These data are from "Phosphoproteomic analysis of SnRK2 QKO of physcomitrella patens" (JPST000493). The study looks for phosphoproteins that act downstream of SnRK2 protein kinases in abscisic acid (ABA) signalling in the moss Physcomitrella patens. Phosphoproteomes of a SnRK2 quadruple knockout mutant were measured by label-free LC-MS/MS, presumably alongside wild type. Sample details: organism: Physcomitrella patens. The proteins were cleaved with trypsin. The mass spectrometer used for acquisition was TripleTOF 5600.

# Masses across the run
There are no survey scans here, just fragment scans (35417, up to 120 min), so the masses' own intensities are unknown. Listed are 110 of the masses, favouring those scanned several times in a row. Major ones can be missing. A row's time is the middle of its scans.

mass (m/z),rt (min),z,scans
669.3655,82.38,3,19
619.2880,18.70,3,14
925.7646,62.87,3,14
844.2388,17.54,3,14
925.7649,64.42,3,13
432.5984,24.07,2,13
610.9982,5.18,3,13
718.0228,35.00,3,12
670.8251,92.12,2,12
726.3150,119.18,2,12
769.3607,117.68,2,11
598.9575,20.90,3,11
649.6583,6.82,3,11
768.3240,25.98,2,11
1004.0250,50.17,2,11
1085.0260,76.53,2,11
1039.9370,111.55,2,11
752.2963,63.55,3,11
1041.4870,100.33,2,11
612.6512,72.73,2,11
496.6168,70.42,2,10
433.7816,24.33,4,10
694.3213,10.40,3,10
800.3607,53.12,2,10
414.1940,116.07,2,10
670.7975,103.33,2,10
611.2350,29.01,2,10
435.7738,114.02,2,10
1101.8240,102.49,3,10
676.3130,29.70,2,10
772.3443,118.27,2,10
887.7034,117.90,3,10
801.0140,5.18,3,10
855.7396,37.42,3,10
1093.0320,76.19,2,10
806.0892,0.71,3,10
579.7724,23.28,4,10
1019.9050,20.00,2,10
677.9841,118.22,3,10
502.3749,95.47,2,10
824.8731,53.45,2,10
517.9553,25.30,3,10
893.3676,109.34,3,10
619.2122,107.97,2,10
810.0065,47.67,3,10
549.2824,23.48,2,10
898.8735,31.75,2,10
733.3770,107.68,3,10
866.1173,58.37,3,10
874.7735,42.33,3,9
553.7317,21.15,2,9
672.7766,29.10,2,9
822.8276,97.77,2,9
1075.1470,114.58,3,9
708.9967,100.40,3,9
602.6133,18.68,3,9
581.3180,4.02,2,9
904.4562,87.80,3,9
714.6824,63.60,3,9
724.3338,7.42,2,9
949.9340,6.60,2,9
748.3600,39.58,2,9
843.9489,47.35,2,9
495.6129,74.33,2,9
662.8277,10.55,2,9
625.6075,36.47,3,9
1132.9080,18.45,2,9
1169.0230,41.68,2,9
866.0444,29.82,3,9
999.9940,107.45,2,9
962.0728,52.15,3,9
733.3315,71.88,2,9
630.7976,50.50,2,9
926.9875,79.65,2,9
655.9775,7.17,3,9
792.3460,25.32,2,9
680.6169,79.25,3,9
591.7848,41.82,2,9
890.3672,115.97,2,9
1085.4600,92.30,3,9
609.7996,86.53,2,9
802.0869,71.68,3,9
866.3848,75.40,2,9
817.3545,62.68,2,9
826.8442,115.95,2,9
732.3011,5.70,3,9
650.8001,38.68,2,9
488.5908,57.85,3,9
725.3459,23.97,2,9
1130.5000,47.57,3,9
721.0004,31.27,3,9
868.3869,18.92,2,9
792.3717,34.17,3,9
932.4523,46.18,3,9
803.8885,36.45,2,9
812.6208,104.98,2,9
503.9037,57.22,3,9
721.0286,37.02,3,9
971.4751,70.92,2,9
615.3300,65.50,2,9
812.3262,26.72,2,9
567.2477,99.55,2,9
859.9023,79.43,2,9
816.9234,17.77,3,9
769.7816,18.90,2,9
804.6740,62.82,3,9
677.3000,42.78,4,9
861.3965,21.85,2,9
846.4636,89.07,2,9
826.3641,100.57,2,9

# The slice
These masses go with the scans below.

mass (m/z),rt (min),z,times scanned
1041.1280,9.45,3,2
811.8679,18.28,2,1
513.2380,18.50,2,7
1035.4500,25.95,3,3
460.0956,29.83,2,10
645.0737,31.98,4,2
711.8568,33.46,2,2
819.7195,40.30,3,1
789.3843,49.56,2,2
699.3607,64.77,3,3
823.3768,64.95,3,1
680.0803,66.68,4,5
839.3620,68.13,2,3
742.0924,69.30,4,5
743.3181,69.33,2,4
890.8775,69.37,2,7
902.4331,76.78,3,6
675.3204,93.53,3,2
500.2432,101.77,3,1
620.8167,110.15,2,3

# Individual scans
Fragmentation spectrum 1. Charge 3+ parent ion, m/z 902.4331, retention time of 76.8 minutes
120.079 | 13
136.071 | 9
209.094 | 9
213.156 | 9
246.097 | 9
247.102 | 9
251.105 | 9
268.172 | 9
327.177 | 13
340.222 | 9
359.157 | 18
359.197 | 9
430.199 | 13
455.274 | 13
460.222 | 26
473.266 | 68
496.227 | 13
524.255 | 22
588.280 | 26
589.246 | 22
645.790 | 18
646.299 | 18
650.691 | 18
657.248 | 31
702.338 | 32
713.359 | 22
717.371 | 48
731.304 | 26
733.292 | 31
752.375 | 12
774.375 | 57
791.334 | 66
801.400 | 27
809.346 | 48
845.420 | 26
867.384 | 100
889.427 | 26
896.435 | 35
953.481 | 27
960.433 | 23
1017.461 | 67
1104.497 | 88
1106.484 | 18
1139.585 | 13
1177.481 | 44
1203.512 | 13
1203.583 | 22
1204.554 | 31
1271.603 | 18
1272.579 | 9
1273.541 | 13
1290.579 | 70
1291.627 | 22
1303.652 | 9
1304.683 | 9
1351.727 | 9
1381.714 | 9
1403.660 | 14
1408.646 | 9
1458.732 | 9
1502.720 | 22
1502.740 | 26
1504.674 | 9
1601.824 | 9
Best hit: NMITGAAQM(ox)DGAILVVSGADGPM(ox)PQTK (confidence 0.90)
Assigned peaks:
| m/z | ion |
|---|---|
| 473.266 | y4 |
| 717.371 | y6 |
| 774.375 | y7 |
| 960.433 | y9 |
| 1017.461 | y10 |
| 1104.497 | y11 |
| 1203.583 | y12 |
| 460.222 | b4 |
| 588.280 | b6 |
| 1177.481 | b12 |
| 1290.579 | b13 |
| 1403.660 | b14 |
| 1502.740 | b15 |
| 1601.824 | b16 |
| 359.197 | y3-NH3 |
| 1351.727 | y14-CH4SO |
| 1272.579 | b13-H2O |
| 1273.541 | b13-NH3 |
| 896.435 | precursor-H2O^3 |

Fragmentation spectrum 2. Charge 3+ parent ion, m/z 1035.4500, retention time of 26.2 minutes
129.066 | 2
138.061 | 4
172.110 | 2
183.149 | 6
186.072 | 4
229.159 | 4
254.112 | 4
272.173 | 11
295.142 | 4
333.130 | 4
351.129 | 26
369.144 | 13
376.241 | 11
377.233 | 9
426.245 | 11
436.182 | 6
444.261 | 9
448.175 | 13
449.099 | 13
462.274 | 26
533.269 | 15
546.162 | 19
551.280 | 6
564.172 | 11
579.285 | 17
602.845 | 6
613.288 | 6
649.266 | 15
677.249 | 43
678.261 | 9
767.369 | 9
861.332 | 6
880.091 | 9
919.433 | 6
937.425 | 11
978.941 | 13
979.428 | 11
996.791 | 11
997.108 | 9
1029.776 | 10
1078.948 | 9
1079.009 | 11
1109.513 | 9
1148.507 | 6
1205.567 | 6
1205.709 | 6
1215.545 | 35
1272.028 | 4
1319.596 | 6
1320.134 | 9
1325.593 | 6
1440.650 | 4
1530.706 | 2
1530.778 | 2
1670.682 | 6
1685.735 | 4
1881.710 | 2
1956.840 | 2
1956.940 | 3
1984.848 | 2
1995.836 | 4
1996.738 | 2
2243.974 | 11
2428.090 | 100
Best hit: (pyro)-QTSS(ph)PLPSSSLGTQTEDTDSPASGETAHPR (confidence 0.55); alternatively (pyro)-QT(ph)SSPLPSSSLGTQTEDTDSPASGETAHPR (confidence 0.25); alternatively (pyro)-QTS(ph)SPLPSSSLGTQTEDTDSPASGETAHPR (confidence 0.10)
Assigned peaks, taking the likeliest candidate:
| m/z | ion |
|---|---|
| 272.173 | y2 |
| 767.369 | y7 |
| 1109.513 | y11 |
| 1325.593 | y13 |
| 1440.650 | y14 |
| 1956.840 | y19 |
| 978.941 | y19^2 |
| 1079.009 | y21^2 |
| 2243.974 | y22 |
| 2428.090 | y24 |
| 1319.596 | y26^2 |
| 564.172 | b5 |
| 677.249 | b6 |
| 861.332 | b8 |
| 1148.507 | b11 |
| 1995.836 | b19 |
| 369.144 | b4-H3PO4 |
| 449.099 | b4-H2O |
| 546.162 | b5-H2O |
| 579.285 | b6-H3PO4 |
| 937.425 | b10-H3PO4 |
| 1984.848 | b20-H3PO4 |
| 1029.776 | precursor-NH3^3 |

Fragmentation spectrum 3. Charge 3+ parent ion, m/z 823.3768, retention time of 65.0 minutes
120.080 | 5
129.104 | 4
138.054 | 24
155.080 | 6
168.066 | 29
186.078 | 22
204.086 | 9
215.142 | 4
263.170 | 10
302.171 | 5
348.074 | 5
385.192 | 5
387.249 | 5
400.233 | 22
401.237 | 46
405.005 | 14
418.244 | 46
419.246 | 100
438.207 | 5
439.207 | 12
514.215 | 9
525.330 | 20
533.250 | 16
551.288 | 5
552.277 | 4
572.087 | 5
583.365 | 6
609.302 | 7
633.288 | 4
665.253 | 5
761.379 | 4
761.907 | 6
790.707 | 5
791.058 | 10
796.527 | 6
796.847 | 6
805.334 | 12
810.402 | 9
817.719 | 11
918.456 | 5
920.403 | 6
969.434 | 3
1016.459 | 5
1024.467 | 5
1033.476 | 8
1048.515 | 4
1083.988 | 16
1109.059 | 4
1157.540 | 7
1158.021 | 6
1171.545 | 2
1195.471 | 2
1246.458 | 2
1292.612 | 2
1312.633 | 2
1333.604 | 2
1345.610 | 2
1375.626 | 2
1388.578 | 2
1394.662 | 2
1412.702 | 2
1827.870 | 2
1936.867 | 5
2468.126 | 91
Best hit: GPFTETSEPVLEEC(cam)LSS(ph)PPRR (confidence 0.75); alternatively GPFTETSEPVLEEC(cam)LS(ph)SPPRR (confidence 0.10)
Assigned peaks, taking the likeliest candidate:
| m/z | ion |
|---|---|
| 525.330 | y4 |
| 263.170 | y4^2 |
| 1936.867 | y16 |
| 1033.476 | y17^2 |
| 1083.988 | y18^2 |
| 1157.540 | y19^2 |
| 155.080 | b2 |
| 633.288 | b6 |
| 438.207 | y7-NH3^2 |
| 1024.467 | y17-H2O^2 |
| 385.192 | b4-H2O |
| 790.707 | precursor-H3PO4^3 |
| 2468.126 | precursor |
| 120.080 | Imm-F |

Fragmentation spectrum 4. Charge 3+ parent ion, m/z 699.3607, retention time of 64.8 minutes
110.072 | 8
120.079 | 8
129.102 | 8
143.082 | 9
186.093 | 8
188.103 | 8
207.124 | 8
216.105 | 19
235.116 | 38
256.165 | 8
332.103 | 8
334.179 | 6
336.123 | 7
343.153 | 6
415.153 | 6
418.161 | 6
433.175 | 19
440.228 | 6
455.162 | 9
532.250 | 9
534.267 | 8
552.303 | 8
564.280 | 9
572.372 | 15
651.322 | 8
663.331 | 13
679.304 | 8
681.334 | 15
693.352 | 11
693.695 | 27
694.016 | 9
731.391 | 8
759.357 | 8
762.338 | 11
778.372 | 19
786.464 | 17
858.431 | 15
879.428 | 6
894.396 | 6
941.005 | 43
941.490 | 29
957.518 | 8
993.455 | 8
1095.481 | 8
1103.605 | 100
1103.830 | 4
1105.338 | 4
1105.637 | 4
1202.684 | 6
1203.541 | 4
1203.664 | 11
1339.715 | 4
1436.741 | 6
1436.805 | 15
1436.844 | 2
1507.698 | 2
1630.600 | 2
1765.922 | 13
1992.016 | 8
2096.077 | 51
Best hit: NTDSELPHVPGYDVAGVVVK (confidence 0.90)
Assigned peaks:
| m/z | ion |
|---|---|
| 572.372 | y6 |
| 786.464 | y8 |
| 1103.605 | y11 |
| 552.303 | y11^2 |
| 1202.684 | y12 |
| 1339.715 | y13 |
| 1436.805 | y14 |
| 1765.922 | y17 |
| 941.005 | y18^2 |
| 418.161 | b4 |
| 894.396 | b8 |
| 993.455 | b9 |
| 129.102 | y1-H2O |
| 1507.698 | b14-NH3 |
| 188.103 | a2 |
| 693.352 | precursor-H2O^3 |
| 693.695 | precursor-NH3^3 |
| 256.165 | internal-GVV |
| 651.322 | internal-PHVPGY |
| 110.072 | Imm-H |

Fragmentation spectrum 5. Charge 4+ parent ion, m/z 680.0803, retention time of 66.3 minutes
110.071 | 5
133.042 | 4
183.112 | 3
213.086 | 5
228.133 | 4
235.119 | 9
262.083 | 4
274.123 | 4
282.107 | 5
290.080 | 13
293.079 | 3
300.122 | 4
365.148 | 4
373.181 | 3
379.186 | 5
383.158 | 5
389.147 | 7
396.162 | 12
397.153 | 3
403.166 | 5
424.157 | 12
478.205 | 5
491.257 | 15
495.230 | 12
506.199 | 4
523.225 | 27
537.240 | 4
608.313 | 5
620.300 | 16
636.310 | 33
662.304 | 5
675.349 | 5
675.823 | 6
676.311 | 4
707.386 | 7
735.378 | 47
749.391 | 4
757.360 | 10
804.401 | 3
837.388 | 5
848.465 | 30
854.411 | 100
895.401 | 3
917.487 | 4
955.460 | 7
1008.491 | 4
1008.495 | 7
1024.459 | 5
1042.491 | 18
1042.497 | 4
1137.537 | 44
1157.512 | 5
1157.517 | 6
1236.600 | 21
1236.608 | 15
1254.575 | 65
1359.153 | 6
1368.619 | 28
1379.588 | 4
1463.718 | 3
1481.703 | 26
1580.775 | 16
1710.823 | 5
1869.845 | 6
Best hit: GDNHVLVLC(cam)EVLNPDSTPHETNTR (confidence 0.99)
Assigned peaks:
| m/z | ion |
|---|---|
| 491.257 | y4 |
| 620.300 | y5 |
| 757.360 | y6 |
| 379.186 | y6^2 |
| 854.411 | y7 |
| 955.460 | y8 |
| 1042.491 | y9 |
| 1157.517 | y10 |
| 1254.575 | y11 |
| 1368.619 | y12 |
| 1481.703 | y13 |
| 1580.775 | y14 |
| 1869.845 | y16 |
| 424.157 | b4 |
| 523.225 | b5 |
| 636.310 | b6 |
| 735.378 | b7 |
| 848.465 | b8 |
| 1008.495 | b9 |
| 1137.537 | b10 |
| 1236.600 | b11 |
| 675.349 | b12^2 |
| 1463.718 | b13 |
| 373.181 | y3-NH3 |
| 837.388 | y7-NH3 |
| 506.199 | b5-NH3 |
| 396.162 | a4 |
| 495.230 | a5 |
| 608.313 | a6 |
| 707.386 | a7 |
| 675.823 | precursor-NH3^4 |
| 1359.153 | precursor^2 |
| 213.086 | internal-PD |
| 228.133 | internal-LN |
| 235.119 | internal-PH |
| 274.123 | internal-LC(cam) |
| 282.107 | internal-PDS-H2O |
| 290.080 | internal-C(cam)E |
| 300.122 | internal-PDS |
| 389.147 | internal-C(cam)EV |
| 403.166 | internal-LC(cam)E |
| 110.071 | Imm-H |
| 133.042 | Imm-C(cam) |

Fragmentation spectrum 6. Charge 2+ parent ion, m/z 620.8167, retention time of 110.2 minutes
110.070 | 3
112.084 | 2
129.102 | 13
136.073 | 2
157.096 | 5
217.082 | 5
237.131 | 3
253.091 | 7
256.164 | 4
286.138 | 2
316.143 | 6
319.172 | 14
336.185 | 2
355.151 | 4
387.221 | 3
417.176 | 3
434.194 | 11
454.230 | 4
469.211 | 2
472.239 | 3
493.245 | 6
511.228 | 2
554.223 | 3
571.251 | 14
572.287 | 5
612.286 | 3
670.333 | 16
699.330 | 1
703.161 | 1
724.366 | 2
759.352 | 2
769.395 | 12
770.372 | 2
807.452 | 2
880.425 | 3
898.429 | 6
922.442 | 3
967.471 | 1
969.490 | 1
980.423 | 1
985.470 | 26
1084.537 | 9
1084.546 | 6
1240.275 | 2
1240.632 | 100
Best hit: GVVSEVVHDSGR (confidence 0.99)
Assigned peaks:
| m/z | ion |
|---|---|
| 319.172 | y3 |
| 434.194 | y4 |
| 571.251 | y5 |
| 670.333 | y6 |
| 769.395 | y7 |
| 898.429 | y8 |
| 985.470 | y9 |
| 493.245 | y9^2 |
| 1084.537 | y10 |
| 157.096 | b2 |
| 256.164 | b3 |
| 472.239 | b5 |
| 807.452 | b8 |
| 417.176 | y4-NH3 |
| 554.223 | y5-NH3 |
| 880.425 | y8-H2O |
| 967.471 | y9-H2O |
| 454.230 | b5-H2O |
| 129.102 | a2 |
| 1240.632 | precursor |
| 217.082 | internal-SE |
| 253.091 | internal-HD |
| 110.070 | Imm-H |

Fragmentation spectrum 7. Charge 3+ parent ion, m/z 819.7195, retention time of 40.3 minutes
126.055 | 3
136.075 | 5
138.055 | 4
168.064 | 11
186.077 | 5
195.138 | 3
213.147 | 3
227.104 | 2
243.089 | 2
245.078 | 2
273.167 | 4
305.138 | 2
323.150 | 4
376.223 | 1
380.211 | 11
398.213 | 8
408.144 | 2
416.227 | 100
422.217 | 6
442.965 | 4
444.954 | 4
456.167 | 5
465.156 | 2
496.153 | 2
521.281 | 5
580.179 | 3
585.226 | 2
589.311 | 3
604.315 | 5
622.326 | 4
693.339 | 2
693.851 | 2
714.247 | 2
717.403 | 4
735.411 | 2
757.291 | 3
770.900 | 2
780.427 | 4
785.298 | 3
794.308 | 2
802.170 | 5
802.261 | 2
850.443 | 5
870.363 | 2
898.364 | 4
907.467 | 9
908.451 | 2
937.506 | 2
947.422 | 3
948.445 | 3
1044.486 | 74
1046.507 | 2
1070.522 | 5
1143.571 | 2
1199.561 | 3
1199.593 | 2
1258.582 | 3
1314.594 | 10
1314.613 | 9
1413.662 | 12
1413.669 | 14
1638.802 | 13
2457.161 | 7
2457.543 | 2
Best hit: NAHVVTIDGYEDVPENDEEALK (confidence 0.99)
Assigned peaks:
| m/z | ion |
|---|---|
| 589.311 | y5 |
| 947.422 | y8 |
| 1044.486 | y9 |
| 1143.571 | y10 |
| 1258.582 | y11 |
| 323.150 | b3 |
| 422.217 | b4 |
| 521.281 | b5 |
| 622.326 | b6 |
| 735.411 | b7 |
| 850.443 | b8 |
| 907.467 | b9 |
| 1070.522 | b10 |
| 1199.561 | b11 |
| 1314.594 | b12 |
| 1413.662 | b13 |
| 305.138 | b3-H2O |
| 604.315 | b6-H2O |
| 717.403 | b7-H2O |
| 136.075 | Imm-Y |

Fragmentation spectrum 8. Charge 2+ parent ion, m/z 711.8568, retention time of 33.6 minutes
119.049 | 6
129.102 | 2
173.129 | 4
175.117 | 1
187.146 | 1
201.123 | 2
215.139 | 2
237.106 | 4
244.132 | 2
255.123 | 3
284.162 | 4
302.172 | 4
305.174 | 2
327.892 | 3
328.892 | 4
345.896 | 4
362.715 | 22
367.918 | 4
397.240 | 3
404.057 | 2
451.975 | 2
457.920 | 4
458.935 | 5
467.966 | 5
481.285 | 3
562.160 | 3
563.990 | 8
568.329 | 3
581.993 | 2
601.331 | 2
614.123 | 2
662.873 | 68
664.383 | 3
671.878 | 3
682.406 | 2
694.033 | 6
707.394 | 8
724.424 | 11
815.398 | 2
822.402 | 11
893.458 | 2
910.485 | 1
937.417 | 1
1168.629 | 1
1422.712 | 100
Best hit: SLTLADPLNRS(ph)R (confidence 0.99)
Assigned peaks:
| m/z | ion |
|---|---|
| 175.117 | y1 |
| 822.402 | y6 |
| 937.417 | y7 |
| 201.123 | b2 |
| 302.172 | b3 |
| 601.331 | b6 |
| 724.424 | y6-H3PO4 |
| 362.715 | y6-H3PO4^2 |
| 910.485 | y8-H3PO4 |
| 284.162 | b3-H2O |
| 397.240 | b4-H2O |
| 173.129 | a2 |
| 662.873 | precursor-H3PO4^2 |
| 1422.712 | precursor |
| 187.146 | internal-LT-CO |
| 215.139 | internal-LT |
| 481.285 | internal-PLNR |

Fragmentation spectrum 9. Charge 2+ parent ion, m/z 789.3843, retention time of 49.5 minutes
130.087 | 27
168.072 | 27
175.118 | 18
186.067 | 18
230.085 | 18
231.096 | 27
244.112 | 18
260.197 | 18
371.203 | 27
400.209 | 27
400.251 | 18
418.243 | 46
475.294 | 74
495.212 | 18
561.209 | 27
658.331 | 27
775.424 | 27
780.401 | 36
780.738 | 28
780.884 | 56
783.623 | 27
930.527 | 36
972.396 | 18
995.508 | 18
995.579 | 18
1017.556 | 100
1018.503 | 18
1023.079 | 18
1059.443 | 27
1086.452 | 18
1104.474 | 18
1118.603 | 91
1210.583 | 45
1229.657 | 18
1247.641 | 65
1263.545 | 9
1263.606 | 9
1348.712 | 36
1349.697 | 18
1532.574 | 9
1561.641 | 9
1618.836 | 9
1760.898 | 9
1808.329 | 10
Best hit: NDTETSDNILSQLK (confidence 0.99)
Assigned peaks:
| m/z | ion |
|---|---|
| 260.197 | y2 |
| 475.294 | y4 |
| 930.527 | y8 |
| 1017.556 | y9 |
| 1118.603 | y10 |
| 1247.641 | y11 |
| 1348.712 | y12 |
| 561.209 | b5 |
| 130.087 | y1-NH3 |
| 1229.657 | y11-H2O |
| 972.396 | b9-H2O |
| 1086.452 | b10-NH3 |
| 780.884 | precursor-NH3^2 |
| 231.096 | internal-TE |

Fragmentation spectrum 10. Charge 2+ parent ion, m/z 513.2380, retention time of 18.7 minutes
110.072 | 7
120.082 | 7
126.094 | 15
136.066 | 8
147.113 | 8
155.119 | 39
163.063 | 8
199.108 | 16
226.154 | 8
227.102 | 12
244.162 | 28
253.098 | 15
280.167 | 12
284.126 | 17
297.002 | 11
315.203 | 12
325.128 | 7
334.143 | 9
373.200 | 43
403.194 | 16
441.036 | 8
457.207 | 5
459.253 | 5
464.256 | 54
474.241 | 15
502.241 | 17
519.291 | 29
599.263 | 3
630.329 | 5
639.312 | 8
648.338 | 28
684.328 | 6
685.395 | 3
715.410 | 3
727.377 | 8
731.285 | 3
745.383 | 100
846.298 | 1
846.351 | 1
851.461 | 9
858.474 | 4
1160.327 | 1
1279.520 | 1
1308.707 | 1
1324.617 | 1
Best hit: S(ph)LPEGFAPK (confidence 0.99)
Assigned peaks:
| m/z | ion |
|---|---|
| 147.113 | y1 |
| 244.162 | y2 |
| 315.203 | y3 |
| 519.291 | y5 |
| 648.338 | y6 |
| 745.383 | y7 |
| 373.200 | y7^2 |
| 858.474 | y8 |
| 226.154 | y2-H2O |
| 630.329 | y6-H2O |
| 727.377 | y7-H2O |
| 280.167 | b3-H3PO4 |
| 684.328 | b7-H3PO4 |
| 253.098 | a2 |
| 464.256 | precursor-H3PO4^2 |
| 199.108 | internal-PE-CO |
| 227.102 | internal-PE |
| 284.126 | internal-PEG |
| 334.143 | internal-EGF |
| 120.082 | Imm-F |

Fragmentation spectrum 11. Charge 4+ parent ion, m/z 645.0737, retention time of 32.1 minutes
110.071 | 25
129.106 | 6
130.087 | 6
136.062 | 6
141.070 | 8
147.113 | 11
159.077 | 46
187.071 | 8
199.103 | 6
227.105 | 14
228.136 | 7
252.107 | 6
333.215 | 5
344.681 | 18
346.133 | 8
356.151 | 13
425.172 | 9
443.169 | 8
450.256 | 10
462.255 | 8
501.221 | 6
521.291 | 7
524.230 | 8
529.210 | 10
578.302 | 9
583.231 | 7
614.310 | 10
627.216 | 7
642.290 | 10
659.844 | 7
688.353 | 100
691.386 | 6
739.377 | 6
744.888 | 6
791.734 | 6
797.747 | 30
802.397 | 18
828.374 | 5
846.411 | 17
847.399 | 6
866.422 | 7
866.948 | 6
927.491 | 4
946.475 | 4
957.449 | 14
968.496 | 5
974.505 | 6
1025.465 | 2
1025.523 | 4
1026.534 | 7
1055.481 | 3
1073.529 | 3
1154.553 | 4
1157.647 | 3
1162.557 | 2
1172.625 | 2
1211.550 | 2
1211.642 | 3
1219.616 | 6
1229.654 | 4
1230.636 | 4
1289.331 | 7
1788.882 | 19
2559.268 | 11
Best hit: DAGGNYHILNVGHGVVQGTPEESVK (confidence 0.99)
Assigned peaks:
| m/z | ion |
|---|---|
| 147.113 | y1 |
| 333.215 | y3 |
| 462.255 | y4 |
| 688.353 | y6 |
| 344.681 | y6^2 |
| 846.411 | y8 |
| 1073.529 | y10 |
| 1172.625 | y11 |
| 1229.654 | y12 |
| 797.747 | y23^3 |
| 187.071 | b2 |
| 828.374 | b8 |
| 1055.481 | b10 |
| 1154.553 | b11 |
| 802.397 | b16^2 |
| 866.422 | b17^2 |
| 1788.882 | b18 |
| 130.087 | y1-NH3 |
| 957.449 | y9-NH3 |
| 578.302 | y11-NH3^2 |
| 1211.642 | y12-H2O |
| 866.948 | y17-NH3^2 |
| 159.077 | a2 |
| 227.105 | internal-PE |
| 228.136 | internal-LN |
| 252.107 | internal-GHG |
| 110.071 | Imm-H |

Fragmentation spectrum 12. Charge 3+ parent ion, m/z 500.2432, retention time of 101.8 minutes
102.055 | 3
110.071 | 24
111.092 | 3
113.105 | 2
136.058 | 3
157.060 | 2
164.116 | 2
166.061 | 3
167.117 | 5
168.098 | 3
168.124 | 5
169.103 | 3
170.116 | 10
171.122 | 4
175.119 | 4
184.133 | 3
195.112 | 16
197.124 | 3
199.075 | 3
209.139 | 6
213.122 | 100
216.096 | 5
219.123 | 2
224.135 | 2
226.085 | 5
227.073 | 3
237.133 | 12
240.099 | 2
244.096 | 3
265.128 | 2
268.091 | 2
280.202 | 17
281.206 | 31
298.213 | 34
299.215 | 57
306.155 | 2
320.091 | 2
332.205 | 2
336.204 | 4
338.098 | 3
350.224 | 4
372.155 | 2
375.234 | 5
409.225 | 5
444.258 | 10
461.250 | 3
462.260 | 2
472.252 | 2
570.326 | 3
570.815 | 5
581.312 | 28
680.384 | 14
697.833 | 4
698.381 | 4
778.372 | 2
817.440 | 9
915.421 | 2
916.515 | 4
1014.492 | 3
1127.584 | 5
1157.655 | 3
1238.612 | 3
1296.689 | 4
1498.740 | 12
Best hit: NEQLVHVHS(ph)LSR (confidence 0.95); alternatively NEQLVHVHSLS(ph)R (confidence 0.05)
Assigned peaks, taking the likeliest candidate:
| m/z | ion |
|---|---|
| 175.119 | y1 |
| 375.234 | y3 |
| 778.372 | y6 |
| 915.421 | y7 |
| 1014.492 | y8 |
| 1127.584 | y9 |
| 244.096 | b2 |
| 372.155 | b3 |
| 444.258 | y4-H3PO4 |
| 581.312 | y5-H3PO4 |
| 680.384 | y6-H3PO4 |
| 817.440 | y7-H3PO4 |
| 409.225 | y7-H3PO4^2 |
| 916.515 | y8-H3PO4 |
| 1157.655 | y10-H3PO4 |
| 1238.612 | y10-NH3 |
| 226.085 | b2-H2O |
| 216.096 | a2 |
| 336.204 | internal-VHV |
| 350.224 | internal-LVH |
| 102.055 | Imm-E |
| 110.071 | Imm-H |

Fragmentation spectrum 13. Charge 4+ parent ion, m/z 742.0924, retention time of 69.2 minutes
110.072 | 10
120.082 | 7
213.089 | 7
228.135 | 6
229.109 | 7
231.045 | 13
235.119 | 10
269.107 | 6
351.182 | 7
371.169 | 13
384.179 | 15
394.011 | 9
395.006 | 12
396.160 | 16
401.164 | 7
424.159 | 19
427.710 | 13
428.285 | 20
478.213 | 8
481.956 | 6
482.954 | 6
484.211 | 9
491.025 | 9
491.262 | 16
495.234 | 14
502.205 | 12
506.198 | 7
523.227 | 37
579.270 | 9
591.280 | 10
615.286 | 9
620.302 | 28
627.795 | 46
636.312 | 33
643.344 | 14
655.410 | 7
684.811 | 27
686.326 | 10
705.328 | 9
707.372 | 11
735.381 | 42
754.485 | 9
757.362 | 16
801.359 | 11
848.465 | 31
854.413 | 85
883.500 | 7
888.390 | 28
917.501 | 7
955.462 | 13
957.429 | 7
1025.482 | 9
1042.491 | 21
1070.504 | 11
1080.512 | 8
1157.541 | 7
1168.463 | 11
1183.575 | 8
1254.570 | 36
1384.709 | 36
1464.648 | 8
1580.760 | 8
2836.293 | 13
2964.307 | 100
Compared with scan 5, this peptide measures about 248.05 Da heavier. Recurring here: that scan's y4, y5, y6, y7, y8, y9, y11 and y14.
Best hit: GDNHVLVLC(gsh)EVLNPDSTPHETNTR (confidence 0.75)
Assigned peaks:
| m/z | ion |
|---|---|
| 491.262 | y4 |
| 620.302 | y5 |
| 757.362 | y6 |
| 854.413 | y7 |
| 427.710 | y7^2 |
| 955.462 | y8 |
| 1042.491 | y9 |
| 579.270 | y10^2 |
| 1254.570 | y11 |
| 627.795 | y11^2 |
| 684.811 | y12^2 |
| 1580.760 | y14 |
| 424.159 | b4 |
| 523.227 | b5 |
| 636.312 | b6 |
| 735.381 | b7 |
| 848.465 | b8 |
| 506.198 | b5-NH3 |
| 495.234 | a5 |
| 213.089 | internal-PD |
| 228.135 | internal-LN |
| 235.119 | internal-PH |
| 110.072 | Imm-H |

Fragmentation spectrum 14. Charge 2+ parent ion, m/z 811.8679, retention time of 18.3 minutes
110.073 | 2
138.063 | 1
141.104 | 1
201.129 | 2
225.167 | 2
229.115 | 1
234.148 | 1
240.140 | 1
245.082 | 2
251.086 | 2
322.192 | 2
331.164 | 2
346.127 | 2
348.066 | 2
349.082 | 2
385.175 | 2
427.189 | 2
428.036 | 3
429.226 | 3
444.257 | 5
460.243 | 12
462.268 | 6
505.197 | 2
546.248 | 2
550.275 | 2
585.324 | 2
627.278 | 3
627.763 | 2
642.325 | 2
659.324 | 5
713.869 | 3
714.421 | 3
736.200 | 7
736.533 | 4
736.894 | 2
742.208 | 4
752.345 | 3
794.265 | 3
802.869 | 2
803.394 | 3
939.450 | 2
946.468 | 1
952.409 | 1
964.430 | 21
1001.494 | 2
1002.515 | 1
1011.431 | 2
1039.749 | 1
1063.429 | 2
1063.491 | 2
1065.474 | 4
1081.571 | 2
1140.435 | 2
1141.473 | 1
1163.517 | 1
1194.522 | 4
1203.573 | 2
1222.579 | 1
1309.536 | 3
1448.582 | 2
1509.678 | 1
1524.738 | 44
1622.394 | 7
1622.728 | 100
Best hit: LSLDETPDYEPESK (confidence 0.90)
Assigned peaks:
| m/z | ion |
|---|---|
| 234.148 | y2 |
| 460.243 | y4 |
| 752.345 | y6 |
| 964.430 | y8 |
| 1065.474 | y9 |
| 1194.522 | y10 |
| 1309.536 | y11 |
| 1509.678 | y13 |
| 429.226 | b4 |
| 659.324 | b6 |
| 1163.517 | b10 |
| 802.869 | precursor-H2O^2 |

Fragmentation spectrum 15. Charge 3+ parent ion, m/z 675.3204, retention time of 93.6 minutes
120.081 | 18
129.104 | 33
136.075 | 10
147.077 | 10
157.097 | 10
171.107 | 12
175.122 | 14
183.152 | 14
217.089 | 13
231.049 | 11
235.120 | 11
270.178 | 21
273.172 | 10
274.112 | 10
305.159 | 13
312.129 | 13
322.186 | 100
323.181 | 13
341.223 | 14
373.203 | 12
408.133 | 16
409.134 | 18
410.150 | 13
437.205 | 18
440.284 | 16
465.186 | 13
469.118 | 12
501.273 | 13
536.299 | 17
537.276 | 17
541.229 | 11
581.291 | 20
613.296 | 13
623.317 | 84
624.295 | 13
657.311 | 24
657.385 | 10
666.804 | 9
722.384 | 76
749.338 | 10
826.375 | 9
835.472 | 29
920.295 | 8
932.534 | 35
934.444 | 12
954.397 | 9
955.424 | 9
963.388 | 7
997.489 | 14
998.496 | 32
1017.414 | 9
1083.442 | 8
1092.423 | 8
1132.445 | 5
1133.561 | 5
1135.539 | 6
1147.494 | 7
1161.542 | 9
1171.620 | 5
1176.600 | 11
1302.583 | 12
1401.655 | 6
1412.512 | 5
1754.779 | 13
Best hit: GVLAVC(gsh)DEPLVSVDFR (confidence 0.90)
Assigned peaks:
| m/z | ion |
|---|---|
| 175.122 | y1 |
| 322.186 | y2 |
| 623.317 | y5 |
| 722.384 | y6 |
| 835.472 | y7 |
| 932.534 | y8 |
| 1176.600 | y10 |
| 1754.779 | y13 |
| 934.444 | y14^2 |
| 157.097 | b2 |
| 270.178 | b3 |
| 341.223 | b4 |
| 440.284 | b5 |
| 963.388 | b7 |
| 1092.423 | b8 |
| 1302.583 | b10 |
| 1401.655 | b11 |
| 305.159 | y2-NH3 |
| 129.104 | a2 |
| 120.081 | Imm-F |

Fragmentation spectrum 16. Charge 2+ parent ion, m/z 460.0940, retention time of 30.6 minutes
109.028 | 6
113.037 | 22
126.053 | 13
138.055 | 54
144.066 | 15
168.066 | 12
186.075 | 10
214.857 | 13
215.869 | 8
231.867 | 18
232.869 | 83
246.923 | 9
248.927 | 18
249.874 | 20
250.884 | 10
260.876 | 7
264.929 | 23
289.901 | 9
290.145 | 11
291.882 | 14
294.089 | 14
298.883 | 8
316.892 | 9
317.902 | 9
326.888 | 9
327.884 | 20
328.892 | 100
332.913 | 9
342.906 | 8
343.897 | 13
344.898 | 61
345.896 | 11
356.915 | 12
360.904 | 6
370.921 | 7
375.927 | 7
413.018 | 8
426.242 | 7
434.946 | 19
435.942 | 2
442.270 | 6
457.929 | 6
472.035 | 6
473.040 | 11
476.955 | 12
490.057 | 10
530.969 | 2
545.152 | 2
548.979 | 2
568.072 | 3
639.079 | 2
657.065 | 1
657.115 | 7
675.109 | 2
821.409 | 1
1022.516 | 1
Best hit: not identified

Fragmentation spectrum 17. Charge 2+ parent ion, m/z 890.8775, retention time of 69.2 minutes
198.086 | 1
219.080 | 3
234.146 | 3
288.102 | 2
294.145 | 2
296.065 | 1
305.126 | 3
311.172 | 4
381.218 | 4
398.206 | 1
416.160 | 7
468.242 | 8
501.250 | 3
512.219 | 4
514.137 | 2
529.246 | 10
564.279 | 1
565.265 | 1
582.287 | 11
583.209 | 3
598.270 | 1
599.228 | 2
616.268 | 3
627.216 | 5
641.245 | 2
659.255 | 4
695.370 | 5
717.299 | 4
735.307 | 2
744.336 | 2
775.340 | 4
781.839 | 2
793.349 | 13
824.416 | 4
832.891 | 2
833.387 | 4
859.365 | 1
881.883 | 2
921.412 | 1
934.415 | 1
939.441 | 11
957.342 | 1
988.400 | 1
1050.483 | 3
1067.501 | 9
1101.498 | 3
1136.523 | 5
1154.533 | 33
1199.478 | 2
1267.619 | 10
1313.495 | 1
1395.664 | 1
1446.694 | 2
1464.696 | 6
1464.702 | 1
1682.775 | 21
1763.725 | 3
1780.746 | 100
Best hit: SMS(ph)QLSQDEINSFSK (confidence 0.99)
Assigned peaks:
| m/z | ion |
|---|---|
| 234.146 | y2 |
| 381.218 | y3 |
| 468.242 | y4 |
| 582.287 | y5 |
| 695.370 | y6 |
| 824.416 | y7 |
| 939.441 | y8 |
| 1067.501 | y9 |
| 1154.533 | y10 |
| 1267.619 | y11 |
| 1395.664 | y12 |
| 781.839 | y13^2 |
| 219.080 | b2 |
| 514.137 | b4 |
| 627.216 | b5 |
| 957.342 | b8 |
| 1199.478 | b10 |
| 1313.495 | b11 |
| 564.279 | y5-H2O |
| 565.265 | y5-NH3 |
| 1050.483 | y9-NH3 |
| 1136.523 | y10-H2O |
| 1464.696 | y13-H3PO4 |
| 288.102 | b3-H3PO4 |
| 416.160 | b4-H3PO4 |
| 529.246 | b5-H3PO4 |
| 616.268 | b6-H3PO4 |
| 744.336 | b7-H3PO4 |
| 859.365 | b8-H3PO4 |
| 988.400 | b9-H3PO4 |
| 1101.498 | b10-H3PO4 |
| 599.228 | a5 |
| 881.883 | precursor-H2O^2 |
| 1780.746 | precursor |
| 296.065 | internal-S(ph)Q |

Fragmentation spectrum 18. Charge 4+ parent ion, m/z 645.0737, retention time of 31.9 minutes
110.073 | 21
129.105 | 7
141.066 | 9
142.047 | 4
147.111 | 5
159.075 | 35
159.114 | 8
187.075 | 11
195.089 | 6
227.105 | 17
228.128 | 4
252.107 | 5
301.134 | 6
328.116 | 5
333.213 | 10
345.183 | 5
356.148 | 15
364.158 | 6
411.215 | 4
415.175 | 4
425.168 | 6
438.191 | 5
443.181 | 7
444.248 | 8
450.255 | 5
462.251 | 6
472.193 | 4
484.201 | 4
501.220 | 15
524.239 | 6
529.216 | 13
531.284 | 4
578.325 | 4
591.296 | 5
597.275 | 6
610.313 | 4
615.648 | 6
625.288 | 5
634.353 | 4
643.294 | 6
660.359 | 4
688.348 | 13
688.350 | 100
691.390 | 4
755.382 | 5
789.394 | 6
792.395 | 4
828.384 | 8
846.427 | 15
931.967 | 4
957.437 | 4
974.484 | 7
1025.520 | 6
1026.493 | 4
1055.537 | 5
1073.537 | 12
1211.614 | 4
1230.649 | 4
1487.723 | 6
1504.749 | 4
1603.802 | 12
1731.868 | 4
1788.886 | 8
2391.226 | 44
The same precursor as scan 11 and at about the same time. The peaks in common include that scan's b2, b18, y1, y3, y4, y6, y8 and y10.
Best hit: DAGGNYHILNVGHGVVQGTPEESVK (confidence 0.90)
Assigned peaks:
| m/z | ion |
|---|---|
| 147.111 | y1 |
| 333.213 | y3 |
| 462.251 | y4 |
| 591.296 | y5 |
| 688.350 | y6 |
| 789.394 | y7 |
| 846.427 | y8 |
| 974.484 | y9 |
| 1073.537 | y10 |
| 2391.226 | y23 |
| 187.075 | b2 |
| 1504.749 | b15 |
| 1603.802 | b16 |
| 1731.868 | b17 |
| 1788.886 | b18 |
| 444.248 | y4-H2O |
| 957.437 | y9-NH3 |
| 1055.537 | y10-H2O |
| 1211.614 | y12-H2O |
| 1487.723 | b15-NH3 |
| 159.075 | a2 |
| 195.089 | internal-GH |
| 227.105 | internal-PE |
| 356.148 | internal-PEE |
| 415.175 | internal-NYH |
| 443.181 | internal-PEES |
| 472.193 | internal-GNYH |
| 110.073 | Imm-H |

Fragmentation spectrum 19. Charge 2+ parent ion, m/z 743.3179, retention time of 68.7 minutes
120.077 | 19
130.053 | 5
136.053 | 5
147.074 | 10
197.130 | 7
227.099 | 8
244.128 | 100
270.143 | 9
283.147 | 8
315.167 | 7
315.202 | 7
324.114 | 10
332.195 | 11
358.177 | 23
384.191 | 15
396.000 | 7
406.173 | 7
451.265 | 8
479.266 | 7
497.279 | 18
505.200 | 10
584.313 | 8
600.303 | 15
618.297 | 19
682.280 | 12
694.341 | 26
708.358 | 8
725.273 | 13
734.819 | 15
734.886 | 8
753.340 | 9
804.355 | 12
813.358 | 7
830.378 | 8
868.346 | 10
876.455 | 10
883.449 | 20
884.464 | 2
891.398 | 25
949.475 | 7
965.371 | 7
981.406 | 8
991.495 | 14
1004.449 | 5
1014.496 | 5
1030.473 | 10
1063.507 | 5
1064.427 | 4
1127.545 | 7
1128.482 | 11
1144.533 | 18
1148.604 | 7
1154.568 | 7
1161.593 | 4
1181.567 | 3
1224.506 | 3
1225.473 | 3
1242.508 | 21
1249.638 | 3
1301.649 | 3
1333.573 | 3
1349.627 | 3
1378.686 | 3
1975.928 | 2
Best hit: NSLS(ph)LSDALM(ox)NPQ (confidence 0.95)
Assigned peaks:
| m/z | ion |
|---|---|
| 147.074 | y1 |
| 244.128 | y2 |
| 358.177 | y3 |
| 505.200 | y4 |
| 618.297 | y5 |
| 804.355 | y7 |
| 891.398 | y8 |
| 315.167 | b3 |
| 682.280 | b6 |
| 868.346 | b8 |
| 1128.482 | b10 |
| 1242.508 | b11 |
| 227.099 | y2-NH3 |
| 384.191 | b4-H3PO4 |
| 497.279 | b5-H3PO4 |
| 584.313 | b6-H3PO4 |
| 883.449 | b9-H3PO4 |
| 1030.473 | b10-H3PO4 |
| 1144.533 | b11-H3PO4 |
| 1224.506 | b11-H2O |
| 1225.473 | b11-NH3 |
| 694.341 | precursor-H3PO4^2 |
| 734.819 | precursor-NH3^2 |

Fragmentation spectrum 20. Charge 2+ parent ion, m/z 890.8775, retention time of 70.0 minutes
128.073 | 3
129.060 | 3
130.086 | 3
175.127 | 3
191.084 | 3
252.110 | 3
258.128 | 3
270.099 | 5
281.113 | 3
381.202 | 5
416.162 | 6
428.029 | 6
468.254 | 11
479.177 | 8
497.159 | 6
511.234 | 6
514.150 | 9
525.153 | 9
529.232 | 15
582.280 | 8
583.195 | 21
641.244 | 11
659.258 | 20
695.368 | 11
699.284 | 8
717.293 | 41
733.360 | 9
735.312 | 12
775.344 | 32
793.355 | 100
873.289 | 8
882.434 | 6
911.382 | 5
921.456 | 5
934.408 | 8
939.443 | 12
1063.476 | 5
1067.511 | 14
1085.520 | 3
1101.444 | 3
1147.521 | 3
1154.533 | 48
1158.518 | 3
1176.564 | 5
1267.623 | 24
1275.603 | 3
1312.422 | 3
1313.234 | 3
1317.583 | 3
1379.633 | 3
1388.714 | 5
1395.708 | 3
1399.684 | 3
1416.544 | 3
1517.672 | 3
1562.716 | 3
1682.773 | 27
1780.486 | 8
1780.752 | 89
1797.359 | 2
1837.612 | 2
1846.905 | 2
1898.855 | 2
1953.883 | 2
Same precursor as scan 17. A modification may sit on another residue here, which would move the fragments between the two sites. Shared peaks include that scan's y4, y5, y6, y8, y9, y10 and y11.
Best hit: S(ph)MSQLSQDEINSFSK (confidence 0.90); alternatively SMS(ph)QLSQDEINSFSK (confidence 0.10)
Assigned peaks, taking the likeliest candidate:
| m/z | ion |
|---|---|
| 468.254 | y4 |
| 582.280 | y5 |
| 695.368 | y6 |
| 939.443 | y8 |
| 1067.511 | y9 |
| 1154.533 | y10 |
| 1267.623 | y11 |
| 130.086 | y1-NH3 |
| 416.162 | b4-H3PO4 |
| 1780.752 | precursor |

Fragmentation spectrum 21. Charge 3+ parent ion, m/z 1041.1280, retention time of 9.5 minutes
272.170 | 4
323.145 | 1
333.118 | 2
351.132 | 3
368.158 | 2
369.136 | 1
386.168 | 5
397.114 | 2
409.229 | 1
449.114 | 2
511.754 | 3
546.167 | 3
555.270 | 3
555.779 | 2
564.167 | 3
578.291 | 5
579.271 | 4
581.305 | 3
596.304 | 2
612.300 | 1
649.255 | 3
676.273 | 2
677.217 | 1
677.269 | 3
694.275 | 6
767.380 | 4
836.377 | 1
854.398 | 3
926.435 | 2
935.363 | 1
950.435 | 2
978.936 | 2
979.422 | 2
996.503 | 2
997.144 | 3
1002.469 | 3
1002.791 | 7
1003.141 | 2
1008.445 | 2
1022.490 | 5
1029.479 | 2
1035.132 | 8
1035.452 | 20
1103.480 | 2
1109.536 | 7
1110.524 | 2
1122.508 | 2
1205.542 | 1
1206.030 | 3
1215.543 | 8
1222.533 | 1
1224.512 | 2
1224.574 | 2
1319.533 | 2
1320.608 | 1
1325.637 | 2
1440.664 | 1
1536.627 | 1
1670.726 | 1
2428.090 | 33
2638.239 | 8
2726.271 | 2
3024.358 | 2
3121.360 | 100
Best hit: QTS(ph)SPLPSSSLGTQTEDTDSPASGETAHPR (confidence 0.35); alternatively QT(ph)SSPLPSSSLGTQTEDTDSPASGETAHPR (confidence 0.30); alternatively QTSS(ph)PLPSSSLGTQTEDTDSPASGETAHPR (confidence 0.30)
Assigned peaks, taking the likeliest candidate:
| m/z | ion |
|---|---|
| 272.170 | y2 |
| 409.229 | y3 |
| 581.305 | y5 |
| 767.380 | y7 |
| 854.398 | y8 |
| 1022.490 | y10 |
| 511.754 | y10^2 |
| 1109.536 | y11 |
| 555.270 | y11^2 |
| 1224.574 | y12 |
| 1670.726 | y16 |
| 950.435 | y18^2 |
| 978.936 | y19^2 |
| 1035.452 | y20^2 |
| 1122.508 | y22^2 |
| 2428.090 | y24 |
| 2638.239 | y26 |
| 397.114 | b3 |
| 694.275 | b6 |
| 1222.533 | b12 |
| 1205.542 | y24-H2O^2 |
| 1206.030 | y24-NH3^2 |
| 386.168 | b4-H3PO4 |
| 564.167 | b5-NH3 |
| 596.304 | b6-H3PO4 |
| 676.273 | b6-H2O |
| 1035.132 | precursor-H2O^3 |
| 3121.360 | precursor |

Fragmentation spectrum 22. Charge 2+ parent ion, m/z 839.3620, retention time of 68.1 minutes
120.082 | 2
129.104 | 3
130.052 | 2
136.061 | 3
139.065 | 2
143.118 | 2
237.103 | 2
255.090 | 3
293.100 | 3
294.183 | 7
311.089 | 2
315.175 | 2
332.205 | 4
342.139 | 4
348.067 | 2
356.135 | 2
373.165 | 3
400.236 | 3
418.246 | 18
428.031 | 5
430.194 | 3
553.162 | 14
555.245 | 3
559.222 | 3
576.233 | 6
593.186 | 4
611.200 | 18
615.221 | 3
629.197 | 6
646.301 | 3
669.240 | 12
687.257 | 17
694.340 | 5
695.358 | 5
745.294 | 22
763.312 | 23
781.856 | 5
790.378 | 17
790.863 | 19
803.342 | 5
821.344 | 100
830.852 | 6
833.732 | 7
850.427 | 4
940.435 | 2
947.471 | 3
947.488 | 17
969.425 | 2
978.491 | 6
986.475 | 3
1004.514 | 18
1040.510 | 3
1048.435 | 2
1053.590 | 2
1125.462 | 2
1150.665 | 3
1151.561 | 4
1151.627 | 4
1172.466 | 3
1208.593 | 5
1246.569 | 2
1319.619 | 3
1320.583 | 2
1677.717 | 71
Best hit: T(ph)NSSGFGPGVDADVFK (confidence 0.40); alternatively TNSS(ph)GFGPGVDADVFK (confidence 0.25); alternatively TNS(ph)SGFGPGVDADVFK (confidence 0.25)
Assigned peaks, taking the likeliest candidate:
| m/z | ion |
|---|---|
| 294.183 | y2 |
| 694.340 | y6 |
| 850.427 | y8 |
| 947.488 | y9 |
| 1004.514 | y10 |
| 1151.561 | y11 |
| 1208.593 | y12 |
| 129.104 | y1-H2O |
| 986.475 | y10-H2O |
| 576.233 | b6-H3PO4 |
| 790.378 | precursor-H3PO4^2 |
| 830.852 | precursor-NH3^2 |
| 1677.717 | precursor |
| 120.082 | Imm-F |

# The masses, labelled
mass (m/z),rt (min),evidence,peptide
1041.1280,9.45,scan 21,QTS(ph)SPLPSSSLGTQTEDTDSPASGETAHPR (site uncertain)
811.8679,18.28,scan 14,LSLDETPDYEPESK
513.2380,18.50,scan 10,S(ph)LPEGFAPK
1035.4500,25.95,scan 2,(pyro)-QTSS(ph)PLPSSSLGTQTEDTDSPASGETAHPR (site uncertain)
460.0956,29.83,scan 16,unknown
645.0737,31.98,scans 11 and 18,DAGGNYHILNVGHGVVQGTPEESVK
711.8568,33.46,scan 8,SLTLADPLNRS(ph)R
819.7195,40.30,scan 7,NAHVVTIDGYEDVPENDEEALK
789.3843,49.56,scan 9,NDTETSDNILSQLK
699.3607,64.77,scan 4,NTDSELPHVPGYDVAGVVVK
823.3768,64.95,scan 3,GPFTETSEPVLEEC(cam)LSS(ph)PPRR (site uncertain)
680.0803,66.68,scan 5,GDNHVLVLC(cam)EVLNPDSTPHETNTR
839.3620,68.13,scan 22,T(ph)NSSGFGPGVDADVFK (site uncertain)
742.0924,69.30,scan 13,GDNHVLVLC(gsh)EVLNPDSTPHETNTR (uncertain)
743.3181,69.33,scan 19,NSLS(ph)LSDALM(ox)NPQ
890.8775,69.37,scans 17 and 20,SMS(ph)QLSQDEINSFSK
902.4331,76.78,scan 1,NMITGAAQM(ox)DGAILVVSGADGPM(ox)PQTK
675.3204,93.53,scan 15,GVLAVC(gsh)DEPLVSVDFR
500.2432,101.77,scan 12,NEQLVHVHS(ph)LSR (site uncertain)
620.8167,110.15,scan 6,GVVSEVVHDSGR